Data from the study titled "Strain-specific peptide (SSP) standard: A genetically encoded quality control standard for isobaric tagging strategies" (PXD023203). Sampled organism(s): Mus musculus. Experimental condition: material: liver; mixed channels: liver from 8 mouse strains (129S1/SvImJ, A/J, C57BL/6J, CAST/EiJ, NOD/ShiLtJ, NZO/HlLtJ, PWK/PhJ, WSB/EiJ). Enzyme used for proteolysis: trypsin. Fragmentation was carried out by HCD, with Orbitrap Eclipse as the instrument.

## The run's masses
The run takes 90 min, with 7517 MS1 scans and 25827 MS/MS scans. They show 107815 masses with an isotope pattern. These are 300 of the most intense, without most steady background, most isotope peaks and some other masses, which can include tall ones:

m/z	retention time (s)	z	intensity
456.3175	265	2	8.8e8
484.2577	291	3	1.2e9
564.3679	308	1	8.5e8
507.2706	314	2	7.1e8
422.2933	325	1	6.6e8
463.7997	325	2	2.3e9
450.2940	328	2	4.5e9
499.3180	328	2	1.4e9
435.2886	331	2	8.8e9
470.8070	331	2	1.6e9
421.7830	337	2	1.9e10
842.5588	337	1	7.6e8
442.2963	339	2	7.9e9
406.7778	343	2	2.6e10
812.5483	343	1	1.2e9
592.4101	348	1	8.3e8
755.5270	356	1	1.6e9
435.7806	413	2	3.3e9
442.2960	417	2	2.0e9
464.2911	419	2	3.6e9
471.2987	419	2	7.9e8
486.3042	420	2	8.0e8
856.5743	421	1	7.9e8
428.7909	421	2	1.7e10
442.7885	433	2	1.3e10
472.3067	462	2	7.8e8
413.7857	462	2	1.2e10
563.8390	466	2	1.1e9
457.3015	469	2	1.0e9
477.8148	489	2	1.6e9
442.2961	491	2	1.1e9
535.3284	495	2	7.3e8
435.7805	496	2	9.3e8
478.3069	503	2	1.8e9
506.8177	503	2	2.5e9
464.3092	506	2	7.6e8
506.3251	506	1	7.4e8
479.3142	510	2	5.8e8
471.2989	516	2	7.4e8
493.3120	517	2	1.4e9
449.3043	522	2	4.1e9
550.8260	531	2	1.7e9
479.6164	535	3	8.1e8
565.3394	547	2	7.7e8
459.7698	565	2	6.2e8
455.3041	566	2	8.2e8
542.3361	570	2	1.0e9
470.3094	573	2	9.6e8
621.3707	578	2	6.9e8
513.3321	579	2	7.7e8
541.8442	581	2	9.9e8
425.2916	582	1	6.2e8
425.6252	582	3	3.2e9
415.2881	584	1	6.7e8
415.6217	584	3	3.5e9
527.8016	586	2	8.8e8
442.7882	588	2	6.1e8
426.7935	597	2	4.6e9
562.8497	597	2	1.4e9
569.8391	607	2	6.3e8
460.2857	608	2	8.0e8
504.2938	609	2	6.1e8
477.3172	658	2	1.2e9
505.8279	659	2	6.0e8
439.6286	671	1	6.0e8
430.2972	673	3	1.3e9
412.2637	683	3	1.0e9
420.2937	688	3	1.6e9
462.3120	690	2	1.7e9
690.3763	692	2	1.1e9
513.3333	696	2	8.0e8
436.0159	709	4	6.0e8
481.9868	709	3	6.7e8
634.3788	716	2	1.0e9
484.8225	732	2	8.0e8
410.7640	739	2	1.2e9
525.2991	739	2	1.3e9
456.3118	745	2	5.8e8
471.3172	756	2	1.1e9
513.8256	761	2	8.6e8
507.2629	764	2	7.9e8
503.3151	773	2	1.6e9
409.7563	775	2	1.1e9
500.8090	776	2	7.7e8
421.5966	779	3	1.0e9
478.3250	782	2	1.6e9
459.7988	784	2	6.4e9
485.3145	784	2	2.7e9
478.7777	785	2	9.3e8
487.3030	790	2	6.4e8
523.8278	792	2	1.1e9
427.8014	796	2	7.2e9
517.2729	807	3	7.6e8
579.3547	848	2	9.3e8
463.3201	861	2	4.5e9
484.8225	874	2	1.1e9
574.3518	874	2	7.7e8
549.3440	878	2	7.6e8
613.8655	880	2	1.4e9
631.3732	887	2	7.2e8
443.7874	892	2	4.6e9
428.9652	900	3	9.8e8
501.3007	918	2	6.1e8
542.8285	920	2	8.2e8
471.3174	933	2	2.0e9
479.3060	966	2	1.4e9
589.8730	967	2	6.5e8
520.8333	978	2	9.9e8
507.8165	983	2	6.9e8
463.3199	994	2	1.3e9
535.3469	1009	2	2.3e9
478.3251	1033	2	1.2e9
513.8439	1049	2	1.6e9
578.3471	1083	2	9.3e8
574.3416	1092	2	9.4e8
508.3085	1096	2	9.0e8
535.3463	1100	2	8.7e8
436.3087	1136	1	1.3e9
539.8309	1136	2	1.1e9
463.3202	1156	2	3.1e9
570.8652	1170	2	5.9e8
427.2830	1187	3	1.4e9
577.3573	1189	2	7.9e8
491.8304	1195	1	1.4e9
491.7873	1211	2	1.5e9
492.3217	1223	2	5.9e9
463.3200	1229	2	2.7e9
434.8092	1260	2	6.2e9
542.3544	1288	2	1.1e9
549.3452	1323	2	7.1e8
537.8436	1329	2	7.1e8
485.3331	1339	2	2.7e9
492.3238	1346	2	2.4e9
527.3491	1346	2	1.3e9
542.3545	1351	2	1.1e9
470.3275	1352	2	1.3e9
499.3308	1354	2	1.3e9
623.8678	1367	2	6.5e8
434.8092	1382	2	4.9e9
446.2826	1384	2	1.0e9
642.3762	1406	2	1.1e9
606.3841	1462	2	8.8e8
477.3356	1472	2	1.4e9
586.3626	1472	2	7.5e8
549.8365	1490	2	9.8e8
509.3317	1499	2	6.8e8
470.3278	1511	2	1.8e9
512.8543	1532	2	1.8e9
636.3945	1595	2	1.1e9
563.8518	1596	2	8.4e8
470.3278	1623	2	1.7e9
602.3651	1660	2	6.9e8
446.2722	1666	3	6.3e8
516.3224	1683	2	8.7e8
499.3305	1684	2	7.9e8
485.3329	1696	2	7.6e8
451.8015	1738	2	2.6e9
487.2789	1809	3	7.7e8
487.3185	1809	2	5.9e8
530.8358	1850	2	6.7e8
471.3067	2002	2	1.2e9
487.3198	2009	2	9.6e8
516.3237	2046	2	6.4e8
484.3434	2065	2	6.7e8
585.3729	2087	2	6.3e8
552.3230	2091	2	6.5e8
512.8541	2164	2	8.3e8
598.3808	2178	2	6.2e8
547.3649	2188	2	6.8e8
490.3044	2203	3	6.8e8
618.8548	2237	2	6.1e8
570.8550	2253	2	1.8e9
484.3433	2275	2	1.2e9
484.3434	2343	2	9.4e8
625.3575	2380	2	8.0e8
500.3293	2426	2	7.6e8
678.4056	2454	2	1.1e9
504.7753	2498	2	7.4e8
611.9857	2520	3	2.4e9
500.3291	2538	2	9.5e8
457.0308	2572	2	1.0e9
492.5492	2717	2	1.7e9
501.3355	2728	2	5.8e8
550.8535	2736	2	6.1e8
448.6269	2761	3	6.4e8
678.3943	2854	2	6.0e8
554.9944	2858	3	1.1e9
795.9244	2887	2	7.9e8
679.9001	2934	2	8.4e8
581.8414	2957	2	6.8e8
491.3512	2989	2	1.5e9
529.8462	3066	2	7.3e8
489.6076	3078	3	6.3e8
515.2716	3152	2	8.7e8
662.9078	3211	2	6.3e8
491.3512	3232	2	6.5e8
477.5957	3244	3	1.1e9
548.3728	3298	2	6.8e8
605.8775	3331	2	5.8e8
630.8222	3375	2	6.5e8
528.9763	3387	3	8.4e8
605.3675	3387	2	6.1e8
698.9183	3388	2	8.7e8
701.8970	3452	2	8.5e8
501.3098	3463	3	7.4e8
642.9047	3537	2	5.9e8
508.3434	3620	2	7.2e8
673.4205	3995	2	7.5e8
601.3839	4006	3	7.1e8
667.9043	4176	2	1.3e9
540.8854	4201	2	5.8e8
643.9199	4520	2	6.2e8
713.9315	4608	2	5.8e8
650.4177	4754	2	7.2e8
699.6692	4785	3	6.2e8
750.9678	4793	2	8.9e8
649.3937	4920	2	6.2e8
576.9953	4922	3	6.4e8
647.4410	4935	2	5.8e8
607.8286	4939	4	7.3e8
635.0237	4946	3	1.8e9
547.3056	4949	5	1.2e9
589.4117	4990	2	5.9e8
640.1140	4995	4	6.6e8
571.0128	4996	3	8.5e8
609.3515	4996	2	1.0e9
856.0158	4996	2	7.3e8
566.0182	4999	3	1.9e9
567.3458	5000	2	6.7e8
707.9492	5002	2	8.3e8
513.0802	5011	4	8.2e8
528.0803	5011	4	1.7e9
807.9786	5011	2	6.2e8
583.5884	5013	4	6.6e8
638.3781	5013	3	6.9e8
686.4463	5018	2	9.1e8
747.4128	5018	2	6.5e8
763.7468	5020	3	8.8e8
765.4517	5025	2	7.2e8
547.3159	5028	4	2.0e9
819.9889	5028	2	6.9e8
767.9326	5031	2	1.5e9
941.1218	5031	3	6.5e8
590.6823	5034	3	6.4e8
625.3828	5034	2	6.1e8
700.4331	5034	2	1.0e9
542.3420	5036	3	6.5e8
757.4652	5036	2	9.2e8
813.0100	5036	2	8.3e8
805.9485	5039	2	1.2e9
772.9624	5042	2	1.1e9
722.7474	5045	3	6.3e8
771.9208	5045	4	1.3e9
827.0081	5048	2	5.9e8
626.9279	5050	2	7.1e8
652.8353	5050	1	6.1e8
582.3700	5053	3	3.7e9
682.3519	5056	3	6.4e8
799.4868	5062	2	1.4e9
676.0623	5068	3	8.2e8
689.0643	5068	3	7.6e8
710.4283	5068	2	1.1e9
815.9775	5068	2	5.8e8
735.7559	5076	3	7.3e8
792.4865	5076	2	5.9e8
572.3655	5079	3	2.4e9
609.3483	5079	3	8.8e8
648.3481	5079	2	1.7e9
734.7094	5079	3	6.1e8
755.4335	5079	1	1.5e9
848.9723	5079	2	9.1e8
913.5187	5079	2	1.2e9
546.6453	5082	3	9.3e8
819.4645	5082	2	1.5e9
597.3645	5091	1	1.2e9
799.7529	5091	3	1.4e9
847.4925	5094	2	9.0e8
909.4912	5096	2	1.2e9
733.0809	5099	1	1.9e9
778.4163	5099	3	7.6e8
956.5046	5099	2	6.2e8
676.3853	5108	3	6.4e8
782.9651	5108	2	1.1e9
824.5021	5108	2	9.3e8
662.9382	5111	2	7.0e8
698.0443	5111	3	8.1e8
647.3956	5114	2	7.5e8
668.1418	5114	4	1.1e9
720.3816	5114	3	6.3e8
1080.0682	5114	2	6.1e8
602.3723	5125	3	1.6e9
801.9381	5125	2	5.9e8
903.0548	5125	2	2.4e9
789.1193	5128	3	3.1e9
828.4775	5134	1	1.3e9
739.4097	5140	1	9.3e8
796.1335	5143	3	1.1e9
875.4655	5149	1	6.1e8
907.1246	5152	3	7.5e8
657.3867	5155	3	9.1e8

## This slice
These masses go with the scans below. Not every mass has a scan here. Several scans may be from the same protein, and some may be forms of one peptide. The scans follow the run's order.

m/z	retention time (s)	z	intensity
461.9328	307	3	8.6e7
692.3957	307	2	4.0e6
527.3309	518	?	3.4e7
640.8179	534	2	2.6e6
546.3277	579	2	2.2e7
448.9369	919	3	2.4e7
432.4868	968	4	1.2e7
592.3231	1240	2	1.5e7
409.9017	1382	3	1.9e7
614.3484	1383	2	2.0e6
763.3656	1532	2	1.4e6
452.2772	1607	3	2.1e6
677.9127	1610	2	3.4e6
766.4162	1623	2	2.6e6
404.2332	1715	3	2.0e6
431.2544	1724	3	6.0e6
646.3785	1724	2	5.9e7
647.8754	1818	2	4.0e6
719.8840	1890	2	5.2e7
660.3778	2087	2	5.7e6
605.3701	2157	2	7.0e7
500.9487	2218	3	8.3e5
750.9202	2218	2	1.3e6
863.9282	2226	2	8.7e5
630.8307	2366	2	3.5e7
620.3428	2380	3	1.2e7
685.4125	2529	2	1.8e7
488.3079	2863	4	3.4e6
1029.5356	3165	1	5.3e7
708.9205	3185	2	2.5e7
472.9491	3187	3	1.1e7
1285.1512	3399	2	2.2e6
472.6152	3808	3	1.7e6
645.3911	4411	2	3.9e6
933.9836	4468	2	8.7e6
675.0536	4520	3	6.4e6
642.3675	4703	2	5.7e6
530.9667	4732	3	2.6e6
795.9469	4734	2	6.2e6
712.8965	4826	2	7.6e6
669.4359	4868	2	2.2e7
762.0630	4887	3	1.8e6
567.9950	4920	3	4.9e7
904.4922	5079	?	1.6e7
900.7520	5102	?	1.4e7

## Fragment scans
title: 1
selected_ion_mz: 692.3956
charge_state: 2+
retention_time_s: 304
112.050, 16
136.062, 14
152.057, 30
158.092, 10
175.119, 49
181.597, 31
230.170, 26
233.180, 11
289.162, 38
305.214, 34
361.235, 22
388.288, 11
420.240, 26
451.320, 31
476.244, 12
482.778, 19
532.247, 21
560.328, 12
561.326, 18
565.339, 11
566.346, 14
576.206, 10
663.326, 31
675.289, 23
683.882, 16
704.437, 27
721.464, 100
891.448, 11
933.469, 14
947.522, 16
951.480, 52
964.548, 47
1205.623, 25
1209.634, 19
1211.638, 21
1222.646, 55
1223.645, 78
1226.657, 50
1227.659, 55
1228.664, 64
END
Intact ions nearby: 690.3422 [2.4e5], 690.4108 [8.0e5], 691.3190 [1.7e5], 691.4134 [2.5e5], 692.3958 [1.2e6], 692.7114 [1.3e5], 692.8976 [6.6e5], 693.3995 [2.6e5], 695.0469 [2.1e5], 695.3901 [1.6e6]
Labelled peaks:
y1: 451.320
y4: 721.464
y4²⁺: 361.235
y6: 964.548
y6²⁺: 482.778
b1: 420.240
b3: 663.326
b6: 933.469
y4-NH3: 704.437
y6-NH3: 947.522
precursor-NH3²⁺: 683.882
tag ion: 305.214
Best match: [+304.2071]-DQDGGRK[+304.2071], highly likely
Source protein: Small ribosomal subunit protein eS19 (Rps19, Q9CZX8)

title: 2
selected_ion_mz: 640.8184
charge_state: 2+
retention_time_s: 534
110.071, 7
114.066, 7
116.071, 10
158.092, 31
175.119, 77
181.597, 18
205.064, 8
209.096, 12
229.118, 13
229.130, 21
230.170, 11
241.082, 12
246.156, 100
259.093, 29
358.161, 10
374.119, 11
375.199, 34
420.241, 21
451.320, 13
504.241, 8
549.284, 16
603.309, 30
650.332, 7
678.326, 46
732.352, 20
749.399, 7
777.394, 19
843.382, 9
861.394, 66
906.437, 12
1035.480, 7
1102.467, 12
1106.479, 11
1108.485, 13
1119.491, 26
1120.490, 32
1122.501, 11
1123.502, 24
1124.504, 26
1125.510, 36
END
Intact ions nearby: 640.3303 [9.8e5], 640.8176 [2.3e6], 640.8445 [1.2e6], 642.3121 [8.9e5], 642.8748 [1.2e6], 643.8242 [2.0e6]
Labelled peaks:
y1: 175.119
y2: 246.156
y3: 375.199
y4: 504.241
y5: 603.309
y6: 732.352
y7: 861.394
b1: 420.241
b2: 549.284
b3: 678.326
b4: 777.394
b5: 906.437
b6: 1035.480
y1-NH3: 158.092
y2-NH3: 229.130
y7-H2O: 843.382
a3: 650.332
a4: 749.399
EV internal: 229.118
EE-H2O internal: 241.082
EE internal: 259.093
EEV internal: 358.161
Best match: [+304.2071]-DEEVEEAR, almost certain
Source protein: Unconventional myosin-XVIIIa (Myo18a, Q9JMH9)

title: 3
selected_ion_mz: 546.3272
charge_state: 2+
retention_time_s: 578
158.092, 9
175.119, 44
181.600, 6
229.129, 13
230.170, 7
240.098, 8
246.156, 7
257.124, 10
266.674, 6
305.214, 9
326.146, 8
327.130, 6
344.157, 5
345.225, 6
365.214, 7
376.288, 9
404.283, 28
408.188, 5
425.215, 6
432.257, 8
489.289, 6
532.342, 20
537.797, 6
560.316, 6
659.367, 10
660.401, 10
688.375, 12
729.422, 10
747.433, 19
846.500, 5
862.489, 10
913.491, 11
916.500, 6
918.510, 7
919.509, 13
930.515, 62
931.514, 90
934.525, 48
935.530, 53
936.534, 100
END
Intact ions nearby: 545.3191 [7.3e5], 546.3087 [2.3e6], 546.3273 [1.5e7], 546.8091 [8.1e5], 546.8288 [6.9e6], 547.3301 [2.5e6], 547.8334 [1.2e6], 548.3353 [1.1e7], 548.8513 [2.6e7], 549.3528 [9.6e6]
Labelled peaks:
y1: 175.119
y2: 246.156
y3: 345.225
y4: 432.257
y5: 560.316
y6: 688.375
b1: 404.283
b2: 532.342
b3: 660.401
b4: 747.433
b5: 846.500
y1-NH3: 158.092
y2-NH3: 229.129
b4-H2O: 729.422
a1: 376.288
QQS-H2O internal: 326.146
QQS internal: 344.157
tag ion: 305.214
Best match: [+304.2071]-VQQSVAR, almost certain
Source protein: Pyridoxal phosphate homeostasis protein (Plpbp, Q9Z2Y8)

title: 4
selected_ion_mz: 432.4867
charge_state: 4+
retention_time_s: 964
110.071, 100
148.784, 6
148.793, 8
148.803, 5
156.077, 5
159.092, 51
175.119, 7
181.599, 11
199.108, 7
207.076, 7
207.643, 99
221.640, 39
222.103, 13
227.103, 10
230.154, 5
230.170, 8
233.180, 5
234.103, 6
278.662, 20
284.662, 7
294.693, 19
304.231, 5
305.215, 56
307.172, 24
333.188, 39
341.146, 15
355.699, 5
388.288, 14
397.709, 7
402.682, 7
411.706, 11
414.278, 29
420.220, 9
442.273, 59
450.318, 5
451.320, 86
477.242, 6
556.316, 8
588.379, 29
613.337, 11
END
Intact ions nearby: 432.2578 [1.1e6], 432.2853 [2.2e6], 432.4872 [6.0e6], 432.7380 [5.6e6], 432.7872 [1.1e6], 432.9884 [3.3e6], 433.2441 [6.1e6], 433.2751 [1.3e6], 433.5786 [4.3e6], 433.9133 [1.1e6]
Labelled peaks:
y1: 451.320
y2: 588.379
y2²⁺: 294.693
b1: 442.273
b1²⁺: 221.640
b2: 556.316
b2²⁺: 278.662
b3: 613.337
b3²⁺: 307.172
b4²⁺: 355.699
b5²⁺: 420.220
b6²⁺: 477.242
b5-NH3²⁺: 411.706
a1: 414.278
PE-CO internal: 199.108
PE internal: 227.103
PEN internal: 341.146
imm(H): 110.071
imm(W): 159.092
tag ion: 305.215
Best match: [+304.2071]-HNGPENWHK[+304.2071], almost certain
Source protein: Carbonic anhydrase 2 (Ca2, P00920)

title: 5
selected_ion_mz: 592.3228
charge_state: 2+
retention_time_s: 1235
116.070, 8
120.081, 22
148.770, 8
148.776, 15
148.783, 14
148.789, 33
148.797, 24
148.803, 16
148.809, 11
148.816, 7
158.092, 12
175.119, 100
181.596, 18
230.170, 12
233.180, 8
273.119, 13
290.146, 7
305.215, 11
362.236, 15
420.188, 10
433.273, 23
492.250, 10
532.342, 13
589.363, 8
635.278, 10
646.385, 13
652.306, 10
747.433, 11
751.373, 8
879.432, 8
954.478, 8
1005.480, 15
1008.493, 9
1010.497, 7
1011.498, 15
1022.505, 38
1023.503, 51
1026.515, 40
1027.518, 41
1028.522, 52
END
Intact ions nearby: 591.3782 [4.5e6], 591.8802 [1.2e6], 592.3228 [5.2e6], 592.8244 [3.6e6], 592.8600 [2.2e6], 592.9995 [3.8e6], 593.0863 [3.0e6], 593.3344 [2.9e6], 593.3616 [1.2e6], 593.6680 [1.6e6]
Labelled peaks:
y1: 175.119
y2: 290.146
y6: 652.306
y7: 751.373
b1: 362.236
b2: 433.273
b3: 532.342
b4: 589.363
b5: 646.385
b6: 747.433
y1-NH3: 158.092
y2-NH3: 273.119
y3-NH3: 420.188
y6-NH3: 635.278
imm(F): 120.081
tag ion: 305.215
Best match: [+304.2071]-GAVGGTFDR, almost certain
Source protein: Bifunctional coenzyme A synthase (Coasy, Q9DBL7)

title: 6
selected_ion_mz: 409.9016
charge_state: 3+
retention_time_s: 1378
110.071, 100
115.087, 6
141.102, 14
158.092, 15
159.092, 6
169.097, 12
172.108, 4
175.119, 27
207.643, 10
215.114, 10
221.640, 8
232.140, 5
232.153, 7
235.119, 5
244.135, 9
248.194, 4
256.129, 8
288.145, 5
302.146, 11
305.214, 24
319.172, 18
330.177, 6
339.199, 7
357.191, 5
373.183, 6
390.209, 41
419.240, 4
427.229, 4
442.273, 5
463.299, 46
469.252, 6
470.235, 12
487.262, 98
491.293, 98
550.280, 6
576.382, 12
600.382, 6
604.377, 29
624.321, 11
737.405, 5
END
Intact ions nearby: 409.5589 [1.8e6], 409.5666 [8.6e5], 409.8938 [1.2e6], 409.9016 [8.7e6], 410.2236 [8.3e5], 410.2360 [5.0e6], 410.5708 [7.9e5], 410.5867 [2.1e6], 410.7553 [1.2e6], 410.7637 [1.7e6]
Labelled peaks:
y1: 175.119
y2: 232.140
y3: 319.172
y4: 390.209
y5: 487.262
y5²⁺: 244.135
y6: 624.321
y7: 737.405
b1: 491.293
b2: 604.377
y1-NH3: 158.092
y2-NH3: 215.114
y3-NH3: 302.146
y4-NH3: 373.183
y5-H2O: 469.252
y5-NH3: 470.235
a1: 463.299
a2: 576.382
PA-CO internal: 141.102
PA internal: 169.097
HP internal: 235.119
PAS internal: 256.129
IHPA internal: 419.240
imm(H): 110.071
imm(W): 159.092
tag ion: 305.214
Best match: [+304.2071]-WIHPASGR, almost certain
Source protein: GTP:AMP phosphotransferase AK3, mitochondrial (Ak3, Q9WTP7)

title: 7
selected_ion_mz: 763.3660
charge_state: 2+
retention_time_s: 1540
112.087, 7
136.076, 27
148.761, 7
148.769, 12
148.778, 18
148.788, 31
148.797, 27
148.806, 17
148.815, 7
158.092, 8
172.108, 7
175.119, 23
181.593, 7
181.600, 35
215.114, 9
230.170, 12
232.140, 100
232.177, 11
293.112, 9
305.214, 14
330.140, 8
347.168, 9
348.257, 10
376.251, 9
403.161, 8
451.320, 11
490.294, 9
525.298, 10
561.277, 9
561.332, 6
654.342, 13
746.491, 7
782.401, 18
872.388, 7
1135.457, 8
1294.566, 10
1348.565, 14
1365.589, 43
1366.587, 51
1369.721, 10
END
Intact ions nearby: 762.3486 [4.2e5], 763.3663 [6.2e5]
Labelled peaks:
y1: 175.119
y2: 232.140
y3: 347.168
y7: 872.388
b2: 525.298
b3: 654.342
b4: 782.401
y1-NH3: 158.092
y2-NH3: 215.114
y3-NH3: 330.140
imm(R-NH3): 112.087
imm(Y): 136.076
tag ion: 305.214
Best match: [+304.2071]-GYEQYAYDGR, almost certain
Source protein: MHC class II antigen D (H2-D1, A0A2Z4T3F8)

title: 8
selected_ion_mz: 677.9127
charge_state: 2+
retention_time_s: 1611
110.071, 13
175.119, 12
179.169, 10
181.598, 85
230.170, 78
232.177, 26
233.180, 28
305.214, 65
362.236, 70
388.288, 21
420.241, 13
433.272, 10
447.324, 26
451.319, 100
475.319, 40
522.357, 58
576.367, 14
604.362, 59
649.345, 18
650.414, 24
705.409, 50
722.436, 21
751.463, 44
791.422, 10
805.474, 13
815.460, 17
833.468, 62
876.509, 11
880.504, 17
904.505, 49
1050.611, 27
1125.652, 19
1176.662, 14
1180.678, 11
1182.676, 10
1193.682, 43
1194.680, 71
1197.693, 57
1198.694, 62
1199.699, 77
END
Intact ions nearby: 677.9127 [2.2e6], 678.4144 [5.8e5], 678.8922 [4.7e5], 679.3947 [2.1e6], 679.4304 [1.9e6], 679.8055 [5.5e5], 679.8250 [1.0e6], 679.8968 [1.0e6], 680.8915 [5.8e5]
Labelled peaks:
y1: 451.319
y2: 522.357
y3: 650.414
y4: 751.463
y5: 880.504
b1: 362.236
b2: 475.319
b3: 604.362
b4: 705.409
b5: 833.468
b6: 904.505
b5-H2O: 815.460
a2: 447.324
a3: 576.367
a5: 805.474
a6: 876.509
tag ion: 305.214
Best match: [+304.2071]-GLETQAK[+304.2071], almost certain
Source protein: Complement C4-A (C4a, A0AAQ4VMX2) (or a close relative)

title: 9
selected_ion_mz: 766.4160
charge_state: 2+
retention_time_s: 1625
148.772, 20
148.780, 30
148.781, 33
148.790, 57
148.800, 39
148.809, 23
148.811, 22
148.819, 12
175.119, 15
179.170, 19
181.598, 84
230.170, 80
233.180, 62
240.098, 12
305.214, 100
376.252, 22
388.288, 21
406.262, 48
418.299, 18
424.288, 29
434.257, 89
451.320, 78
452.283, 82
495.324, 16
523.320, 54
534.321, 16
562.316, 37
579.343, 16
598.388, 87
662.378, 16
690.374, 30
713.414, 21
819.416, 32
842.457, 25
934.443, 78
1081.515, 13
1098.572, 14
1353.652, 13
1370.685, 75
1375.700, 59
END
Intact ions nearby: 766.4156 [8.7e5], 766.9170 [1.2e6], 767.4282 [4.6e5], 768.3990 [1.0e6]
Labelled peaks:
y1: 451.320
y2: 598.388
y3: 713.414
y4: 842.457
y6: 1098.572
b1: 434.257
b2: 562.316
b3: 690.374
b4: 819.416
b5: 934.443
b6: 1081.515
a1: 406.262
a2: 534.321
a3: 662.378
tag ion: 305.214
Best match: [+304.2071]-EQQEDFK[+304.2071], almost certain
Source protein: Myosin light chain 1/3, skeletal muscle isoform (Myl1, P05977)

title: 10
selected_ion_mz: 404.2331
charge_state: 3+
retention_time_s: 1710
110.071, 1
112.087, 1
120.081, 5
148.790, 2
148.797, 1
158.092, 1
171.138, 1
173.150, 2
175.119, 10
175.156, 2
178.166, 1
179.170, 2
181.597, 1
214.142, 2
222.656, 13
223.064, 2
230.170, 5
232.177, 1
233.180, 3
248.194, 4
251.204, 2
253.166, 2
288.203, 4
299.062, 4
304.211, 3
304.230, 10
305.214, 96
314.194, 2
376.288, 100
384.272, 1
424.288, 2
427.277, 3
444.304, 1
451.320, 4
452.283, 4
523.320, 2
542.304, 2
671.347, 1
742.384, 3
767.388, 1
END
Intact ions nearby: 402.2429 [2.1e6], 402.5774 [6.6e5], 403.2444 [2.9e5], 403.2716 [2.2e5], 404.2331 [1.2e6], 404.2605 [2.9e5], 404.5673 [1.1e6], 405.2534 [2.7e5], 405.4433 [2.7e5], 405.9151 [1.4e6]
Labelled peaks:
y1: 175.119
y3: 444.304
y3²⁺: 222.656
b1: 452.283
b2: 523.320
b4: 767.388
y1-NH3: 158.092
y2-NH3: 314.194
y3-NH3: 427.277
y3-NH3²⁺: 214.142
y4-NH3: 542.304
y5-NH3: 671.347
y6-NH3: 742.384
a1: 424.288
imm(R-NH3): 112.087
imm(F): 120.081
tag ion: 305.214
Best match: [+304.2071]-FAEDLRR, highly likely
Source protein: Complement C4-A (C4a, A0AAQ4VMX2) (or a close relative)

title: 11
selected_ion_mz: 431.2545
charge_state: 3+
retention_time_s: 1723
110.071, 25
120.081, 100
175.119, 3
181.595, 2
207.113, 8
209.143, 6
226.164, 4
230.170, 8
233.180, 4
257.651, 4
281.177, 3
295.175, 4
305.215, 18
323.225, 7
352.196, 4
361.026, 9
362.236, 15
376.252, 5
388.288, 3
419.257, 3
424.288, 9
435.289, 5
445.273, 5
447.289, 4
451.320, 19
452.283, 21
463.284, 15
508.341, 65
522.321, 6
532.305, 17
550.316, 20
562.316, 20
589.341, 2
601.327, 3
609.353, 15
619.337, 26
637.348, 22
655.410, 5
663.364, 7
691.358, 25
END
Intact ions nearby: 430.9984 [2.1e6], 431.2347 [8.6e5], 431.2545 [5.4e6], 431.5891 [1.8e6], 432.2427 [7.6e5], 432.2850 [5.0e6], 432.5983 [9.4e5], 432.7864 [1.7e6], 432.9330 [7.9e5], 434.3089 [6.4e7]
Labelled peaks:
y1: 451.320
y1²⁺: 226.164
y2: 508.341
y3: 655.410
b1: 362.236
b2: 463.284
b3: 550.316
b4: 637.348
b2-H2O: 445.273
b3-H2O: 532.305
b4-H2O: 619.337
a2: 435.289
a3: 522.321
a4: 609.353
imm(F): 120.081
tag ion: 305.215
Best match: [+304.2071]-GTSSFGK[+304.2071], almost certain
Source protein: Large ribosomal subunit protein eL37 (Rpl37, Q9D823)

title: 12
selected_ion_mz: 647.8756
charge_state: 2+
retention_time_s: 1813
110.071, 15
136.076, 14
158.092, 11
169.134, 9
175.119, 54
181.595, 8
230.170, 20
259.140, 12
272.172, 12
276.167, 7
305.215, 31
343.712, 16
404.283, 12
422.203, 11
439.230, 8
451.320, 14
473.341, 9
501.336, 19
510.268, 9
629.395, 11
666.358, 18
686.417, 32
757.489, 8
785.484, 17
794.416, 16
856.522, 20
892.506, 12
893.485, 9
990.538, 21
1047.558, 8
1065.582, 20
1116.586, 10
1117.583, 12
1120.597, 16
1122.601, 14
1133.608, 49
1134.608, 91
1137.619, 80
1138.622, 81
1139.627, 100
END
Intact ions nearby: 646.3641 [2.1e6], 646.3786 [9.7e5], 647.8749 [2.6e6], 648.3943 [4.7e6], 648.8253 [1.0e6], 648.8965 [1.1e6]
Labelled peaks:
y1: 175.119
y2: 276.167
y3: 439.230
y4: 510.268
y6: 666.358
y7: 794.416
y8: 893.485
b2: 501.336
b3: 629.395
b4: 686.417
b5: 785.484
b6: 856.522
y1-NH3: 158.092
y2-NH3: 259.140
y3-NH3: 422.203
a2: 473.341
a5: 757.489
imm(Y): 136.076
tag ion: 305.215
Best match: [+304.2071]-PVQGVAYTR, almost certain
Source protein: Complement C4-A (C4a, A0AAQ4VMX2) (or a close relative)

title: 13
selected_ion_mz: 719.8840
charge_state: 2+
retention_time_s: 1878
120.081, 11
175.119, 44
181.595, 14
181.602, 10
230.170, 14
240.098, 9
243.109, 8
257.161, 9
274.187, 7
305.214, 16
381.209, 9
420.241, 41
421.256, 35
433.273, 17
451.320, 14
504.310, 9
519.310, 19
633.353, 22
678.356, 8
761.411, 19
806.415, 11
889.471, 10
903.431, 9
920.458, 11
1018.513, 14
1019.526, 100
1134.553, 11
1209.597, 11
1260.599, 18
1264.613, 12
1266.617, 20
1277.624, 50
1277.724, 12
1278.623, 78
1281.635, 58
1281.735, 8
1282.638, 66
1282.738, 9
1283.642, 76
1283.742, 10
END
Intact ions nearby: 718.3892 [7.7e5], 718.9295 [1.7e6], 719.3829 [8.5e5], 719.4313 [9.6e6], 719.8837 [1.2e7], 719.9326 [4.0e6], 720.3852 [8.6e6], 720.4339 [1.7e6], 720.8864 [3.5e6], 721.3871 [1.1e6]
Labelled peaks:
y1: 175.119
y2: 274.187
y3: 421.256
y5: 678.356
y6: 806.415
y7: 920.458
y8: 1019.526
b1: 420.241
b2: 519.310
b3: 633.353
b4: 761.411
b5: 889.471
b6: 1018.513
y2-NH3: 257.161
y7-NH3: 903.431
imm(F): 120.081
tag ion: 305.214
Best match: [+304.2071]-DVNQQEFVR, almost certain
Source protein: Small ribosomal subunit protein eS19 (Rps19, Q9CZX8)

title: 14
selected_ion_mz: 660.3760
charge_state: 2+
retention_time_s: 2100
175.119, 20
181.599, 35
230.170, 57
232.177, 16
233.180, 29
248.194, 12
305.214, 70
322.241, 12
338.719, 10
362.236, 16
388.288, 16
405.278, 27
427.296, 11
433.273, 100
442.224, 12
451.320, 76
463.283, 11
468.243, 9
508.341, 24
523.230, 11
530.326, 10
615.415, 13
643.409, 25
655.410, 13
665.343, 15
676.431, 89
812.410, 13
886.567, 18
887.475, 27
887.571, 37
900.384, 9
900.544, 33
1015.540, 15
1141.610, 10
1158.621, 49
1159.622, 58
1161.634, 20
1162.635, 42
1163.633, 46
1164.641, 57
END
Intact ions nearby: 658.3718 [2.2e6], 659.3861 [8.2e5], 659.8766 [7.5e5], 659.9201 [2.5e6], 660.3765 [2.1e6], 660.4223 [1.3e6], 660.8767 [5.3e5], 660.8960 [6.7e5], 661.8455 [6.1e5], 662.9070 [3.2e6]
Labelled peaks:
y1: 451.320
y2: 508.341
y3: 655.410
b1: 362.236
b2: 463.283
b4: 665.343
b5: 812.410
tag ion: 305.214
Best match: [+304.2071]-GTS[+27.9949]SFGK[+304.2071], less likely / [+304.2071]-GTSS[+27.9949]FGK[+304.2071], less likely
Localization is not certain.
Source protein: Large ribosomal subunit protein eL37 (Rpl37, Q9D823), if the peptide is right

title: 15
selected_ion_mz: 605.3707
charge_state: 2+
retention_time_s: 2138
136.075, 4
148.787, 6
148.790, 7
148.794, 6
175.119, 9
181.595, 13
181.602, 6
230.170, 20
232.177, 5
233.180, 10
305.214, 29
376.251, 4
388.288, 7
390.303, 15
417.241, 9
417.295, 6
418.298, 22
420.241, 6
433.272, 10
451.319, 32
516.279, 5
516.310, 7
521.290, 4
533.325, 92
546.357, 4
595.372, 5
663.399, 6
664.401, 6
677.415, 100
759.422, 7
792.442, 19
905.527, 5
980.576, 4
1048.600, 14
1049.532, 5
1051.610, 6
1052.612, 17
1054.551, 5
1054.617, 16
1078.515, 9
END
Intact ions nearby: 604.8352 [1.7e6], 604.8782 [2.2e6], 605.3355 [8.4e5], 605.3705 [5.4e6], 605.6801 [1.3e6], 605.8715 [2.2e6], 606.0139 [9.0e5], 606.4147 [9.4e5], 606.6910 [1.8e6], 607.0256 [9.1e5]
Labelled peaks: no assignments
Best match: none found

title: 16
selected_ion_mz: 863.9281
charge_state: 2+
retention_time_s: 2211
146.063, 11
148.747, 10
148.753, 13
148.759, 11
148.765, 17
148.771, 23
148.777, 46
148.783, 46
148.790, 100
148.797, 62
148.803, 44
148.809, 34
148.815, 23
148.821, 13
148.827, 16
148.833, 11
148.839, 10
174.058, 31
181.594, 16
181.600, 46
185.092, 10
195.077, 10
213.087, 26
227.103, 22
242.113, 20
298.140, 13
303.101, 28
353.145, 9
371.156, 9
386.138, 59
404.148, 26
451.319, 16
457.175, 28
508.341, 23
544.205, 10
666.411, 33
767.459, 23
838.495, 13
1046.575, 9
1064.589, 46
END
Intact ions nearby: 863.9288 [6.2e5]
Labelled peaks:
y1: 451.319
y2: 508.341
y4: 666.411
y5: 767.459
y6: 838.495
y8: 1064.589
b1: 174.058
b2: 303.101
b3: 404.148
y8-H2O: 1046.575
b3-H2O: 386.138
b4-H2O: 457.175
b5-H2O: 544.205
a1: 146.063
PEA internal: 298.140
Best match: [+42.0106]-METASTPEATGTGK[+304.2071], almost certain
Source protein: Partner of Y14 and mago (Pym1, Q8CHP5)

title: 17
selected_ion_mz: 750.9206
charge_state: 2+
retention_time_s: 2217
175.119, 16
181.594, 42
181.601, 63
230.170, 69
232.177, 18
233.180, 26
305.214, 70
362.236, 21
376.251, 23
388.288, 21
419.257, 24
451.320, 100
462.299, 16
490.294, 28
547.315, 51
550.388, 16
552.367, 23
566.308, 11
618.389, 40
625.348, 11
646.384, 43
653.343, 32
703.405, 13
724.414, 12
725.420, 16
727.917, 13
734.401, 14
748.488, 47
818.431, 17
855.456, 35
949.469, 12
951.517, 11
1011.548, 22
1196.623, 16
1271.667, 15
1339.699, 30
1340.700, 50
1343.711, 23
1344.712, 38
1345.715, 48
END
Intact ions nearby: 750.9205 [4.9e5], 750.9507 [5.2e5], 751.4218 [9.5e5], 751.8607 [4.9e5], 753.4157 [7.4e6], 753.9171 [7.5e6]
Labelled peaks:
y1: 451.320
y2: 552.367
y5: 855.456
y7: 1011.548
b1: 362.236
b2: 419.257
b3: 490.294
b4: 547.315
b5: 646.384
b6: 703.405
b7: 818.431
b8: 949.469
a3: 462.299
a5: 618.389
tag ion: 305.214
Best match: [+304.2071]-GGAGVGS[+27.9949]MTK[+304.2071], highly likely
Source protein: Small ribosomal subunit protein eS19 (Rps19, Q9CZX8)

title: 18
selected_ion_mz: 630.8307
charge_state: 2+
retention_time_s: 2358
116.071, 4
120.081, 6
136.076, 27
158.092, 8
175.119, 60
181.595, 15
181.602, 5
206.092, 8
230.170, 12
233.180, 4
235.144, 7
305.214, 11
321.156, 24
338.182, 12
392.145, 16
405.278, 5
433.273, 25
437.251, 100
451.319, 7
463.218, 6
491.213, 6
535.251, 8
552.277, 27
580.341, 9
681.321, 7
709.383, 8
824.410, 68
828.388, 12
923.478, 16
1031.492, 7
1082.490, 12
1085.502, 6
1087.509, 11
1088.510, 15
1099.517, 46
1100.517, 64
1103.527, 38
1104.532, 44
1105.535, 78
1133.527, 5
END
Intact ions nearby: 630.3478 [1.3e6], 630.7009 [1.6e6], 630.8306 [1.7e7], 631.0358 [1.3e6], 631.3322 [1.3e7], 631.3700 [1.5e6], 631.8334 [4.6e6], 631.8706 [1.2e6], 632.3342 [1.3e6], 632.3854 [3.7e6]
Labelled peaks:
y1: 175.119
y2: 338.182
y3: 437.251
y4: 552.277
y5: 681.321
y6: 828.388
b1: 433.273
b2: 580.341
b3: 709.383
b4: 824.410
b5: 923.478
y1-NH3: 158.092
y2-NH3: 321.156
y4-NH3: 535.251
a1: 405.278
FED internal: 392.145
FEDV internal: 491.213
imm(F): 120.081
imm(Y): 136.076
tag ion: 305.214
Best match: [+304.2071]-QFEDVYR, almost certain
Source protein: Arylacetamide deacetylase (Aadac, Q99PG0)

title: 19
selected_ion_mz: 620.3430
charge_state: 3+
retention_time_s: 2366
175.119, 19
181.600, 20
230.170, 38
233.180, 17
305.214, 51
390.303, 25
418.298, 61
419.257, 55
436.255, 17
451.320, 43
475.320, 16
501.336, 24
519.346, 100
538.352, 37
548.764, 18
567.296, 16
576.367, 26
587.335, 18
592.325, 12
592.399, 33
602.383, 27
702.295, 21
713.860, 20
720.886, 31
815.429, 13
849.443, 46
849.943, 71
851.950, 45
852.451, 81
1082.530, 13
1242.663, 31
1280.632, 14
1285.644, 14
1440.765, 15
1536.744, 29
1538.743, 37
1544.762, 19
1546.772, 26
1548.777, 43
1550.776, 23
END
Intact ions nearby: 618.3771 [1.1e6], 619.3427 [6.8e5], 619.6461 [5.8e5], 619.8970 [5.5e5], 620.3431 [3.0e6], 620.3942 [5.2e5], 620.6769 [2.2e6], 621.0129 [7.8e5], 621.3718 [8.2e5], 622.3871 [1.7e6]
Labelled peaks: no assignments
Best match: no peptide assigned

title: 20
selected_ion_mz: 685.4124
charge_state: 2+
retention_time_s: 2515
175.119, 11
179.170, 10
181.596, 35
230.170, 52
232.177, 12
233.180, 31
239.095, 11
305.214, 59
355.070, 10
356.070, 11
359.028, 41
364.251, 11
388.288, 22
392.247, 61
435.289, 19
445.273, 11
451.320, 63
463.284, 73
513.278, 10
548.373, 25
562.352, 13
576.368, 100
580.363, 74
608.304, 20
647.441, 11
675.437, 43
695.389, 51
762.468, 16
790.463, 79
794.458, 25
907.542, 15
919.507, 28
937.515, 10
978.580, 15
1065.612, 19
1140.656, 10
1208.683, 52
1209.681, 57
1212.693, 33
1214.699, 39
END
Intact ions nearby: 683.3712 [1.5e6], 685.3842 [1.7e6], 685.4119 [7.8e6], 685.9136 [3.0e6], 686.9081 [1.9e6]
Labelled peaks:
y1: 451.320
y2: 580.363
y3: 695.389
y4: 794.458
y5: 907.542
y6: 978.580
b1: 392.247
b2: 463.284
b3: 576.368
b4: 675.437
b5: 790.463
b6: 919.507
y2-H2O: 562.352
b2-H2O: 445.273
a1: 364.251
a2: 435.289
a3: 548.373
a4: 647.441
a5: 762.468
tag ion: 305.214
Best match: [+304.2071]-SALVDEK[+304.2071], almost certain
Source protein: Glutaredoxin-related protein 5, mitochondrial (Glrx5, Q80Y14)

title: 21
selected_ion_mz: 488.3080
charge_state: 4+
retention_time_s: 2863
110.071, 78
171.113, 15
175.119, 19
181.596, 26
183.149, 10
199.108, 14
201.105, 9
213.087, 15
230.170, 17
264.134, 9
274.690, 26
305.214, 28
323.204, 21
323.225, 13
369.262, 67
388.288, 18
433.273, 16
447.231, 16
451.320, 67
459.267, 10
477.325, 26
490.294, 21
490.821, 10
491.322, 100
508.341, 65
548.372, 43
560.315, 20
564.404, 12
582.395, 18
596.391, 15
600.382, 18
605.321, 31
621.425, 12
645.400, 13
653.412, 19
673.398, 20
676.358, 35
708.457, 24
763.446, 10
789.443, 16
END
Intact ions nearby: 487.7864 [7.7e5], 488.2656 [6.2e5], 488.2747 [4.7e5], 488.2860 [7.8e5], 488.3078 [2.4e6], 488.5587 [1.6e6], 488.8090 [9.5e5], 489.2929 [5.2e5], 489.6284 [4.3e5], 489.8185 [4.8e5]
Labelled peaks:
y1: 451.320
y2: 508.341
y3: 645.400
y3²⁺: 323.204
b1²⁺: 369.262
b3²⁺: 491.322
b5²⁺: 596.391
b6²⁺: 653.412
imm(H): 110.071
tag ion: 305.214
Best match: [+304.2071]-K[+304.2071]PFPINHGK[+304.2071], almost certain
Source protein: Ubiquitin carboxyl-terminal hydrolase isozyme L3 (Uchl3, Q9JKB1) (or a close relative)

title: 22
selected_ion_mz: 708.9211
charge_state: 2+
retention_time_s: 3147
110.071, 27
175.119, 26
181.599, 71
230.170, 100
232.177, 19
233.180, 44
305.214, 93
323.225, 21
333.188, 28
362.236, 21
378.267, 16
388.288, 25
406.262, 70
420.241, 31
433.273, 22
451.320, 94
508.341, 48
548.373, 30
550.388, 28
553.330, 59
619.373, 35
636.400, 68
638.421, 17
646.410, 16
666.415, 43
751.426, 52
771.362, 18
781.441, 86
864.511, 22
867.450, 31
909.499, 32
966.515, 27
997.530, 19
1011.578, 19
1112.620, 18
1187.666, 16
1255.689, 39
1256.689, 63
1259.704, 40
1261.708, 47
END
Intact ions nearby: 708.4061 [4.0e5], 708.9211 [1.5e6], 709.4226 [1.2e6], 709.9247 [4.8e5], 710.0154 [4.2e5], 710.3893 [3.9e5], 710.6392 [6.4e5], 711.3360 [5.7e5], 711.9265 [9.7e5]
Labelled peaks:
y1: 451.320
y2: 508.341
y3: 636.400
y4: 751.426
y5: 864.511
y6: 1011.578
b1: 406.262
b2: 553.330
b3: 666.415
b4: 781.441
b5: 909.499
b6: 966.515
y3-NH3: 619.373
a1: 378.267
a3: 638.421
tag ion: 305.214
Best match: [+304.2071]-TFIDQGK[+304.2071], almost certain
Source protein: GTP:AMP phosphotransferase AK3, mitochondrial (Ak3, Q9WTP7)

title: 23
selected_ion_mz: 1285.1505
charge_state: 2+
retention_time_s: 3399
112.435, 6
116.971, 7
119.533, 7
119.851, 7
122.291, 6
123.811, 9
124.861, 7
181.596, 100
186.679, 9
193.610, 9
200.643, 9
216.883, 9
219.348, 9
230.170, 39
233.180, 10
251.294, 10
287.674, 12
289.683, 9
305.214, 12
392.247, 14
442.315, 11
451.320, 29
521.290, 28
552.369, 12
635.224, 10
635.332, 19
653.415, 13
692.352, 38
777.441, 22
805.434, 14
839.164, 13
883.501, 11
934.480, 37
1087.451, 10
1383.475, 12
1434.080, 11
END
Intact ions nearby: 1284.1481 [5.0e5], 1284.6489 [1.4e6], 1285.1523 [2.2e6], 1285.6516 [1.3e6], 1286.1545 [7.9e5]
Labelled peaks: no assignments
Best match: no peptide assigned

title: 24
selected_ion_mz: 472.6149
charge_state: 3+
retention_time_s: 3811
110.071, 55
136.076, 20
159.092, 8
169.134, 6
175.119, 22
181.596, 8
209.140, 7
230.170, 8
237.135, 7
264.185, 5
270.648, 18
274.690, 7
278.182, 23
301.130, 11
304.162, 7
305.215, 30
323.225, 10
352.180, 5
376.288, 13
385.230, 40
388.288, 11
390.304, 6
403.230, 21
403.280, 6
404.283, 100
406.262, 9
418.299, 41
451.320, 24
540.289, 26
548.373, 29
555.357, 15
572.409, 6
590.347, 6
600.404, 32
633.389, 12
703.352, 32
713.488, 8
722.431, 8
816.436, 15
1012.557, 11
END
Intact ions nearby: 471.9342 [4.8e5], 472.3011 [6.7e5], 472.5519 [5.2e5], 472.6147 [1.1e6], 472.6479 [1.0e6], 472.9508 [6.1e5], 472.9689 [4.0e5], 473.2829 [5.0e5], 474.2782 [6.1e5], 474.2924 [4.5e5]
Labelled peaks:
y1: 175.119
y2: 304.162
y3: 403.230
y4: 540.289
y4²⁺: 270.648
y5: 703.352
y5²⁺: 352.180
y6: 816.436
y8: 1012.557
b1: 404.283
b3: 600.404
b4: 713.488
a1: 376.288
a3: 572.409
HV-CO internal: 209.140
HV internal: 237.135
YH internal: 301.130
imm(H): 110.071
imm(Y): 136.076
tag ion: 305.215
Best match: [+304.2071]-VPVLYHVER, almost certain
Source protein: Acyl-coenzyme A thioesterase 8 (Acot8, P58137)

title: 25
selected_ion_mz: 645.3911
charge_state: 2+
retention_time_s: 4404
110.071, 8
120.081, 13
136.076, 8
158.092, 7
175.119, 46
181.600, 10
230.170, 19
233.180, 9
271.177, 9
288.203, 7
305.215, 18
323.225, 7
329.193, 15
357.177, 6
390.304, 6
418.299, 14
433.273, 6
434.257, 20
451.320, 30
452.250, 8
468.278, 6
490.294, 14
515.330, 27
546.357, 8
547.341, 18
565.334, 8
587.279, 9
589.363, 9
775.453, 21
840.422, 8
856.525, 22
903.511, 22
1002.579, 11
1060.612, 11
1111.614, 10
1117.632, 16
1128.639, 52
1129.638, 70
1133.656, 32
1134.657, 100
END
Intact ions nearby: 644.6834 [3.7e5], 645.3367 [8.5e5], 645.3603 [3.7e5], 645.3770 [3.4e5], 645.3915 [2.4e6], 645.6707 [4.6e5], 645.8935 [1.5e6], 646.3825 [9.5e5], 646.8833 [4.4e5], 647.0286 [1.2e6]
Labelled peaks:
y1: 175.119
y2: 288.203
y4: 515.330
y7: 856.525
b1: 434.257
b2: 547.341
b4: 775.453
b5: 903.511
b6: 1002.579
y1-NH3: 158.092
y2-NH3: 271.177
VEQ internal: 357.177
tag ion: 305.215
Best match: [+304.2071]-EIVEQVIR, almost certain
Source protein: Hydroxylysine kinase (Hykk, Q5U5V2)

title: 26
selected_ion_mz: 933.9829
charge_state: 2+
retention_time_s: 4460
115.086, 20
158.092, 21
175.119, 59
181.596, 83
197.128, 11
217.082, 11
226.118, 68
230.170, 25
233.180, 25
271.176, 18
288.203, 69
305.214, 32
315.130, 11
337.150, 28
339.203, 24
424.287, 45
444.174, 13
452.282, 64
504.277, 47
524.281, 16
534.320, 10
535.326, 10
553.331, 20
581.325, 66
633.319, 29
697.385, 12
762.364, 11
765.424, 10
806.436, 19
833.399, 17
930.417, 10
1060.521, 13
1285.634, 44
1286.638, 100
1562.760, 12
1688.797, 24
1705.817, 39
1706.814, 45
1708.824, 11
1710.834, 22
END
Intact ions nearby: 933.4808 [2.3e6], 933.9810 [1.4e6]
Labelled peaks: no assignments
Best match: unknown
Several fragments fit a peptide of similar m/z: [+304.2071]-FEPQINAEESEIR (2+), giving y1 175.119, y2 288.203, y4 504.277, b2 581.325, y5 633.319, y6 762.364, b4 806.436, y7 833.399, y9 1060.521, y11 1285.634

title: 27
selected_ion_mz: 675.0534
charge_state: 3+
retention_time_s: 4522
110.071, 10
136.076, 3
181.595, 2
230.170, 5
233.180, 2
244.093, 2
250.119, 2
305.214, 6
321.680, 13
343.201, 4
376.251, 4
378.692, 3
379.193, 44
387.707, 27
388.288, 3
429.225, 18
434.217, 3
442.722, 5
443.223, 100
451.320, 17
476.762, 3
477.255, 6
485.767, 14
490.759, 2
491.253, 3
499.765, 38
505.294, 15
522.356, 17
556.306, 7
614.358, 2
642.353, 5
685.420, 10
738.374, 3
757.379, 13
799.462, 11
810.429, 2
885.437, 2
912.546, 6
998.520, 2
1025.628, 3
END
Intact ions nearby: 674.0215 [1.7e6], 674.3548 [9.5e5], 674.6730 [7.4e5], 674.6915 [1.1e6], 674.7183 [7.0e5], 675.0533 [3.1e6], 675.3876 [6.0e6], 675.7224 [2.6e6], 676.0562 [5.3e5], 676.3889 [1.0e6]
Labelled peaks:
y1: 451.320
y2: 522.356
y3: 685.420
y4: 799.462
y5: 912.546
y6: 1025.628
b1: 376.251
b2: 505.294
b3: 642.353
b3²⁺: 321.680
b4: 757.379
b4²⁺: 379.193
b5: 885.437
b5²⁺: 443.223
b6: 998.520
b6²⁺: 499.765
b7²⁺: 556.306
b5-H2O²⁺: 434.217
b6-H2O²⁺: 490.759
b6-NH3²⁺: 491.253
a3: 614.358
DQ internal: 244.093
imm(H): 110.071
imm(Y): 136.076
tag ion: 305.214
Best match: [+304.2071]-AEHDQLLLNYAK[+304.2071], almost certain
Source protein: Lamin-B1 (Lmnb1, P14733)

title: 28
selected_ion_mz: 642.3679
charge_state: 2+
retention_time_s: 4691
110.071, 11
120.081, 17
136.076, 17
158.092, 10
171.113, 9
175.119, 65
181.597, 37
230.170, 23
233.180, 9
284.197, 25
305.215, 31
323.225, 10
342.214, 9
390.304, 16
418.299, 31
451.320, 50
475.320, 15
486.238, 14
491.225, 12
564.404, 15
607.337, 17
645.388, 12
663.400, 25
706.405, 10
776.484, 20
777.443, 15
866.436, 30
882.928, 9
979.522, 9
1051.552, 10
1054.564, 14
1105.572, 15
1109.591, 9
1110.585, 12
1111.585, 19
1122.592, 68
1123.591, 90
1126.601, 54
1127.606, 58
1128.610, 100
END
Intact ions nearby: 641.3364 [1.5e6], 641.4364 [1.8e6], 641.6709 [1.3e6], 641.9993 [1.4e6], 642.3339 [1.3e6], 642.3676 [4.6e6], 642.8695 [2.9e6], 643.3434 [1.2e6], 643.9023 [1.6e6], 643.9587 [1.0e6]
Labelled peaks:
y1: 175.119
y8: 866.436
b1: 418.299
b2: 475.320
b4: 663.400
b5: 776.484
y1-NH3: 158.092
y4-NH3: 491.225
b4-H2O: 645.388
a1: 390.304
imm(F): 120.081
tag ion: 305.215
Best match: [+304.2071]-IGSTIFGER, almost certain
Source protein: Pyridoxal phosphate homeostasis protein (Plpbp, Q9Z2Y8)

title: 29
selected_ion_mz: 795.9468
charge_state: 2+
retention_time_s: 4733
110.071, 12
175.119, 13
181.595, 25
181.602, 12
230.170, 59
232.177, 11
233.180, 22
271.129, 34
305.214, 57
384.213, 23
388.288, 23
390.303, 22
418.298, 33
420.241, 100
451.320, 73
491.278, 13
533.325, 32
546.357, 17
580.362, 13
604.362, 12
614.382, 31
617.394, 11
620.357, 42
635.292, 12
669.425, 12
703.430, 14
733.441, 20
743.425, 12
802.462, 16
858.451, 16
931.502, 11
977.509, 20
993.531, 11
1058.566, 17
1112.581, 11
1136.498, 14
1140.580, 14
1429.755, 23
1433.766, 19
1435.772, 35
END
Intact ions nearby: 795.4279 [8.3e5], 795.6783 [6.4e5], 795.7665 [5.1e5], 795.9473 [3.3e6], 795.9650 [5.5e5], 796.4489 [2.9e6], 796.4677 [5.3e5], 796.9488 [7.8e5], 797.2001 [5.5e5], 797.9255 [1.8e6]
Labelled peaks:
y1: 451.320
y2: 614.382
y3: 743.425
y4: 858.451
y6: 1058.566
b1: 420.241
b2: 533.325
b3: 620.357
b4: 733.441
b6: 977.509
b7: 1140.580
a7: 1112.581
tag ion: 305.214
Best match: [+304.2071]-DISLS[+27.9949]EYK[+304.2071], highly likely
Source protein: Peroxiredoxin-1 (Prdx1, P35700)

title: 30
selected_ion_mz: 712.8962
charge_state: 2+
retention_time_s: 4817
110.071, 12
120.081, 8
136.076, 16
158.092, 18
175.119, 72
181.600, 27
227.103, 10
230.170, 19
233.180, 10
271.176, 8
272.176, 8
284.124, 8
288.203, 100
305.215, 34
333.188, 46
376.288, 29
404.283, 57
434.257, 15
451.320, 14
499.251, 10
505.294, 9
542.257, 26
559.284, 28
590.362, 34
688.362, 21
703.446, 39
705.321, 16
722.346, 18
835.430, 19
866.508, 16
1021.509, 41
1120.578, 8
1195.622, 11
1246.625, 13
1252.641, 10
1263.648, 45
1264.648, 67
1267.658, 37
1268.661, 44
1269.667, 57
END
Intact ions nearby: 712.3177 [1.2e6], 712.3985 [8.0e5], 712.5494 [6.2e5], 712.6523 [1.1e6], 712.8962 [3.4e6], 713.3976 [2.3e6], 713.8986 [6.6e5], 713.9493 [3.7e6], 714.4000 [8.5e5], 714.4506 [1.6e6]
Labelled peaks:
y1: 175.119
y3: 333.188
y5: 559.284
y6: 722.346
y7: 835.430
y8: 1021.509
b1: 404.283
b2: 590.362
b3: 703.446
b4: 866.508
y1-NH3: 158.092
y5-NH3: 542.257
y6-NH3: 705.321
a1: 376.288
PE internal: 227.103
PEG internal: 284.124
imm(Y): 136.076
tag ion: 305.215
Best match: [+304.2071]-VWIYPEGTR, almost certain
Source protein: 1-acyl-sn-glycerol-3-phosphate acyltransferase beta (Agpat2, Q8K3K7)

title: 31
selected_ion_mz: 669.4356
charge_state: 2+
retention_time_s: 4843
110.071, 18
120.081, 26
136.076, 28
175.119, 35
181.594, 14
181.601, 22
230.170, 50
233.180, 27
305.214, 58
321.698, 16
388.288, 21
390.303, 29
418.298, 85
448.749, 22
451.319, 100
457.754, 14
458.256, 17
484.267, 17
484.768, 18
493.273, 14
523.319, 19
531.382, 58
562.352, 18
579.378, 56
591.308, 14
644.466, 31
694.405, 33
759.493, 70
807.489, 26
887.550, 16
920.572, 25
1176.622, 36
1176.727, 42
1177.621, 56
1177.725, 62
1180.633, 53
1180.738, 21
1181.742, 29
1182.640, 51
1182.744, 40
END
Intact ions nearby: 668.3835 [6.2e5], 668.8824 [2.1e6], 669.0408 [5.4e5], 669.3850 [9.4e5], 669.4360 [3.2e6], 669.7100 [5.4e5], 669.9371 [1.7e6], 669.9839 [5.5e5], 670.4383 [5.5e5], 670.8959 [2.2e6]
Labelled peaks: no assignments
Best match: none found

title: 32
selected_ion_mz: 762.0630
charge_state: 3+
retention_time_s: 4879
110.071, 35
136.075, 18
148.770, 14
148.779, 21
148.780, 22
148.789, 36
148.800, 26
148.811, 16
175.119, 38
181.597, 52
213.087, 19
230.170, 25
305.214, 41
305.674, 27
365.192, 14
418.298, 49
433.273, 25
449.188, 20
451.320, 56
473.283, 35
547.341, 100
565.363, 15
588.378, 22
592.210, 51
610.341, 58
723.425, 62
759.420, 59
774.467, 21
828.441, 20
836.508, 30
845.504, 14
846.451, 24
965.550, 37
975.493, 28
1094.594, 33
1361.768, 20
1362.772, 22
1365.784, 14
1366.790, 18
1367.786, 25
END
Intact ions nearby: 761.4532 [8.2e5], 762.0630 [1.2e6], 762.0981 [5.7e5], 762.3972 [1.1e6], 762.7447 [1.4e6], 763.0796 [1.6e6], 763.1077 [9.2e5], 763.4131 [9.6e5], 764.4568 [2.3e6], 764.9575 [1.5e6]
Labelled peaks:
y1: 175.119
y4: 473.283
y5: 610.341
y5²⁺: 305.674
y6: 723.425
y7: 836.508
y8: 965.550
y9: 1094.594
b1: 418.298
b2: 547.341
b4: 759.420
b5: 846.451
b6: 975.493
b5-H2O: 828.441
PD internal: 213.087
IHN internal: 365.192
imm(H): 110.071
tag ion: 305.214
Best match: [+304.2071]-IEPDSESQEEIIHNIAR, almost certain
Source protein: BH3-interacting domain death agonist (Bid, P70444)

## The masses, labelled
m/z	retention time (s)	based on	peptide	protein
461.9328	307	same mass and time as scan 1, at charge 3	[+304.2071]-DQDGGRK[+304.2071]	Rps19
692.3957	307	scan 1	[+304.2071]-DQDGGRK[+304.2071]	Rps19
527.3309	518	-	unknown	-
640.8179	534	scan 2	[+304.2071]-DEEVEEAR	Myo18a
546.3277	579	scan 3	[+304.2071]-VQQSVAR	Plpbp
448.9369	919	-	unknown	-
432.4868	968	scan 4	[+304.2071]-HNGPENWHK[+304.2071]	Ca2
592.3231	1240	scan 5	[+304.2071]-GAVGGTFDR	Coasy
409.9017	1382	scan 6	[+304.2071]-WIHPASGR	Ak3
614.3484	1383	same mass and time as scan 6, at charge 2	[+304.2071]-WIHPASGR	Ak3
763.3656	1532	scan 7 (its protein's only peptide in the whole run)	[+304.2071]-GYEQYAYDGR	H2-D1 (rests on one peptide)
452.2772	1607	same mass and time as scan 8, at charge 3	[+304.2071]-GLETQAK[+304.2071]	C4a (or a close relative)
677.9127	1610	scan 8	[+304.2071]-GLETQAK[+304.2071]	C4a (or a close relative)
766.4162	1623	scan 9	[+304.2071]-EQQEDFK[+304.2071]	Myl1
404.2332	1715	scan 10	[+304.2071]-FAEDLRR	C4a (or a close relative)
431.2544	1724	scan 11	[+304.2071]-GTSSFGK[+304.2071]	Rpl37
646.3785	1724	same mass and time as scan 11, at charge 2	[+304.2071]-GTSSFGK[+304.2071]	Rpl37
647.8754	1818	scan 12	[+304.2071]-PVQGVAYTR	C4a (or a close relative)
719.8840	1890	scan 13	[+304.2071]-DVNQQEFVR	Rps19
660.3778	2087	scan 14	[+304.2071]-GTS[+27.9949]SFGK[+304.2071] (only a guess)	Rpl37, if the peptide is right
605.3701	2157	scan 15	unknown	-
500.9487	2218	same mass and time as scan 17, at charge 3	[+304.2071]-GGAGVGS[+27.9949]MTK[+304.2071]	Rps19
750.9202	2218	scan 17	[+304.2071]-GGAGVGS[+27.9949]MTK[+304.2071]	Rps19
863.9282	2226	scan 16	[+42.0106]-METASTPEATGTGK[+304.2071]	Pym1
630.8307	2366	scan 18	[+304.2071]-QFEDVYR	Aadac
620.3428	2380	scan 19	unknown	-
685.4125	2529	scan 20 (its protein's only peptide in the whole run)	[+304.2071]-SALVDEK[+304.2071]	Glrx5 (rests on one peptide)
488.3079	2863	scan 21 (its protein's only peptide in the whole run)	[+304.2071]-K[+304.2071]PFPINHGK[+304.2071]	Uchl3 (or a close relative) (rests on one peptide)
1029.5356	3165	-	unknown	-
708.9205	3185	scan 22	[+304.2071]-TFIDQGK[+304.2071]	Ak3
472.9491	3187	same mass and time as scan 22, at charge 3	[+304.2071]-TFIDQGK[+304.2071]	Ak3
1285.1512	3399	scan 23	unknown	-
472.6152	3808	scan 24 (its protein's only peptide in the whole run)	[+304.2071]-VPVLYHVER	Acot8 (rests on one peptide)
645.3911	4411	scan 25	[+304.2071]-EIVEQVIR	Hykk
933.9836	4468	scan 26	unknown	-
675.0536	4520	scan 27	[+304.2071]-AEHDQLLLNYAK[+304.2071]	Lmnb1
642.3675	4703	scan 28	[+304.2071]-IGSTIFGER	Plpbp
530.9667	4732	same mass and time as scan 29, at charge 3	[+304.2071]-DISLS[+27.9949]EYK[+304.2071]	Prdx1
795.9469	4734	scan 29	[+304.2071]-DISLS[+27.9949]EYK[+304.2071]	Prdx1
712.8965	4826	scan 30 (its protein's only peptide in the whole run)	[+304.2071]-VWIYPEGTR	Agpat2 (rests on one peptide)
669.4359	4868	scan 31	unknown	-
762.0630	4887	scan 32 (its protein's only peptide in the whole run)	[+304.2071]-IEPDSESQEEIIHNIAR	Bid (rests on one peptide)
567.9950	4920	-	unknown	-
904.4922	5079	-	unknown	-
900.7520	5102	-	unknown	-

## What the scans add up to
- Scans 1, 13 and 17: 3 peptides of Small ribosomal subunit protein eS19 (Rps19, Q9CZX8). These scans cover residues 8-16, 68-77 and 116-122 of its 145 residues.
- Scans 3 and 28: 2 peptides of Pyridoxal phosphate homeostasis protein (Plpbp, Q9Z2Y8). These scans cover residues 24-30 and 242-250 of its 274 residues.
- Scans 6 and 22: 2 peptides of GTP:AMP phosphotransferase AK3, mitochondrial (Ak3, Q9WTP7). These scans cover residues 58-64 and 129-136 of its 227 residues.
- Scans 8, 10 and 12: 3 peptides of Complement C4-A (C4a, A0AAQ4VMX2). These scans cover residues 273-281, 296-302 and 736-742 of its 1734 residues. Each could also come from a close relative.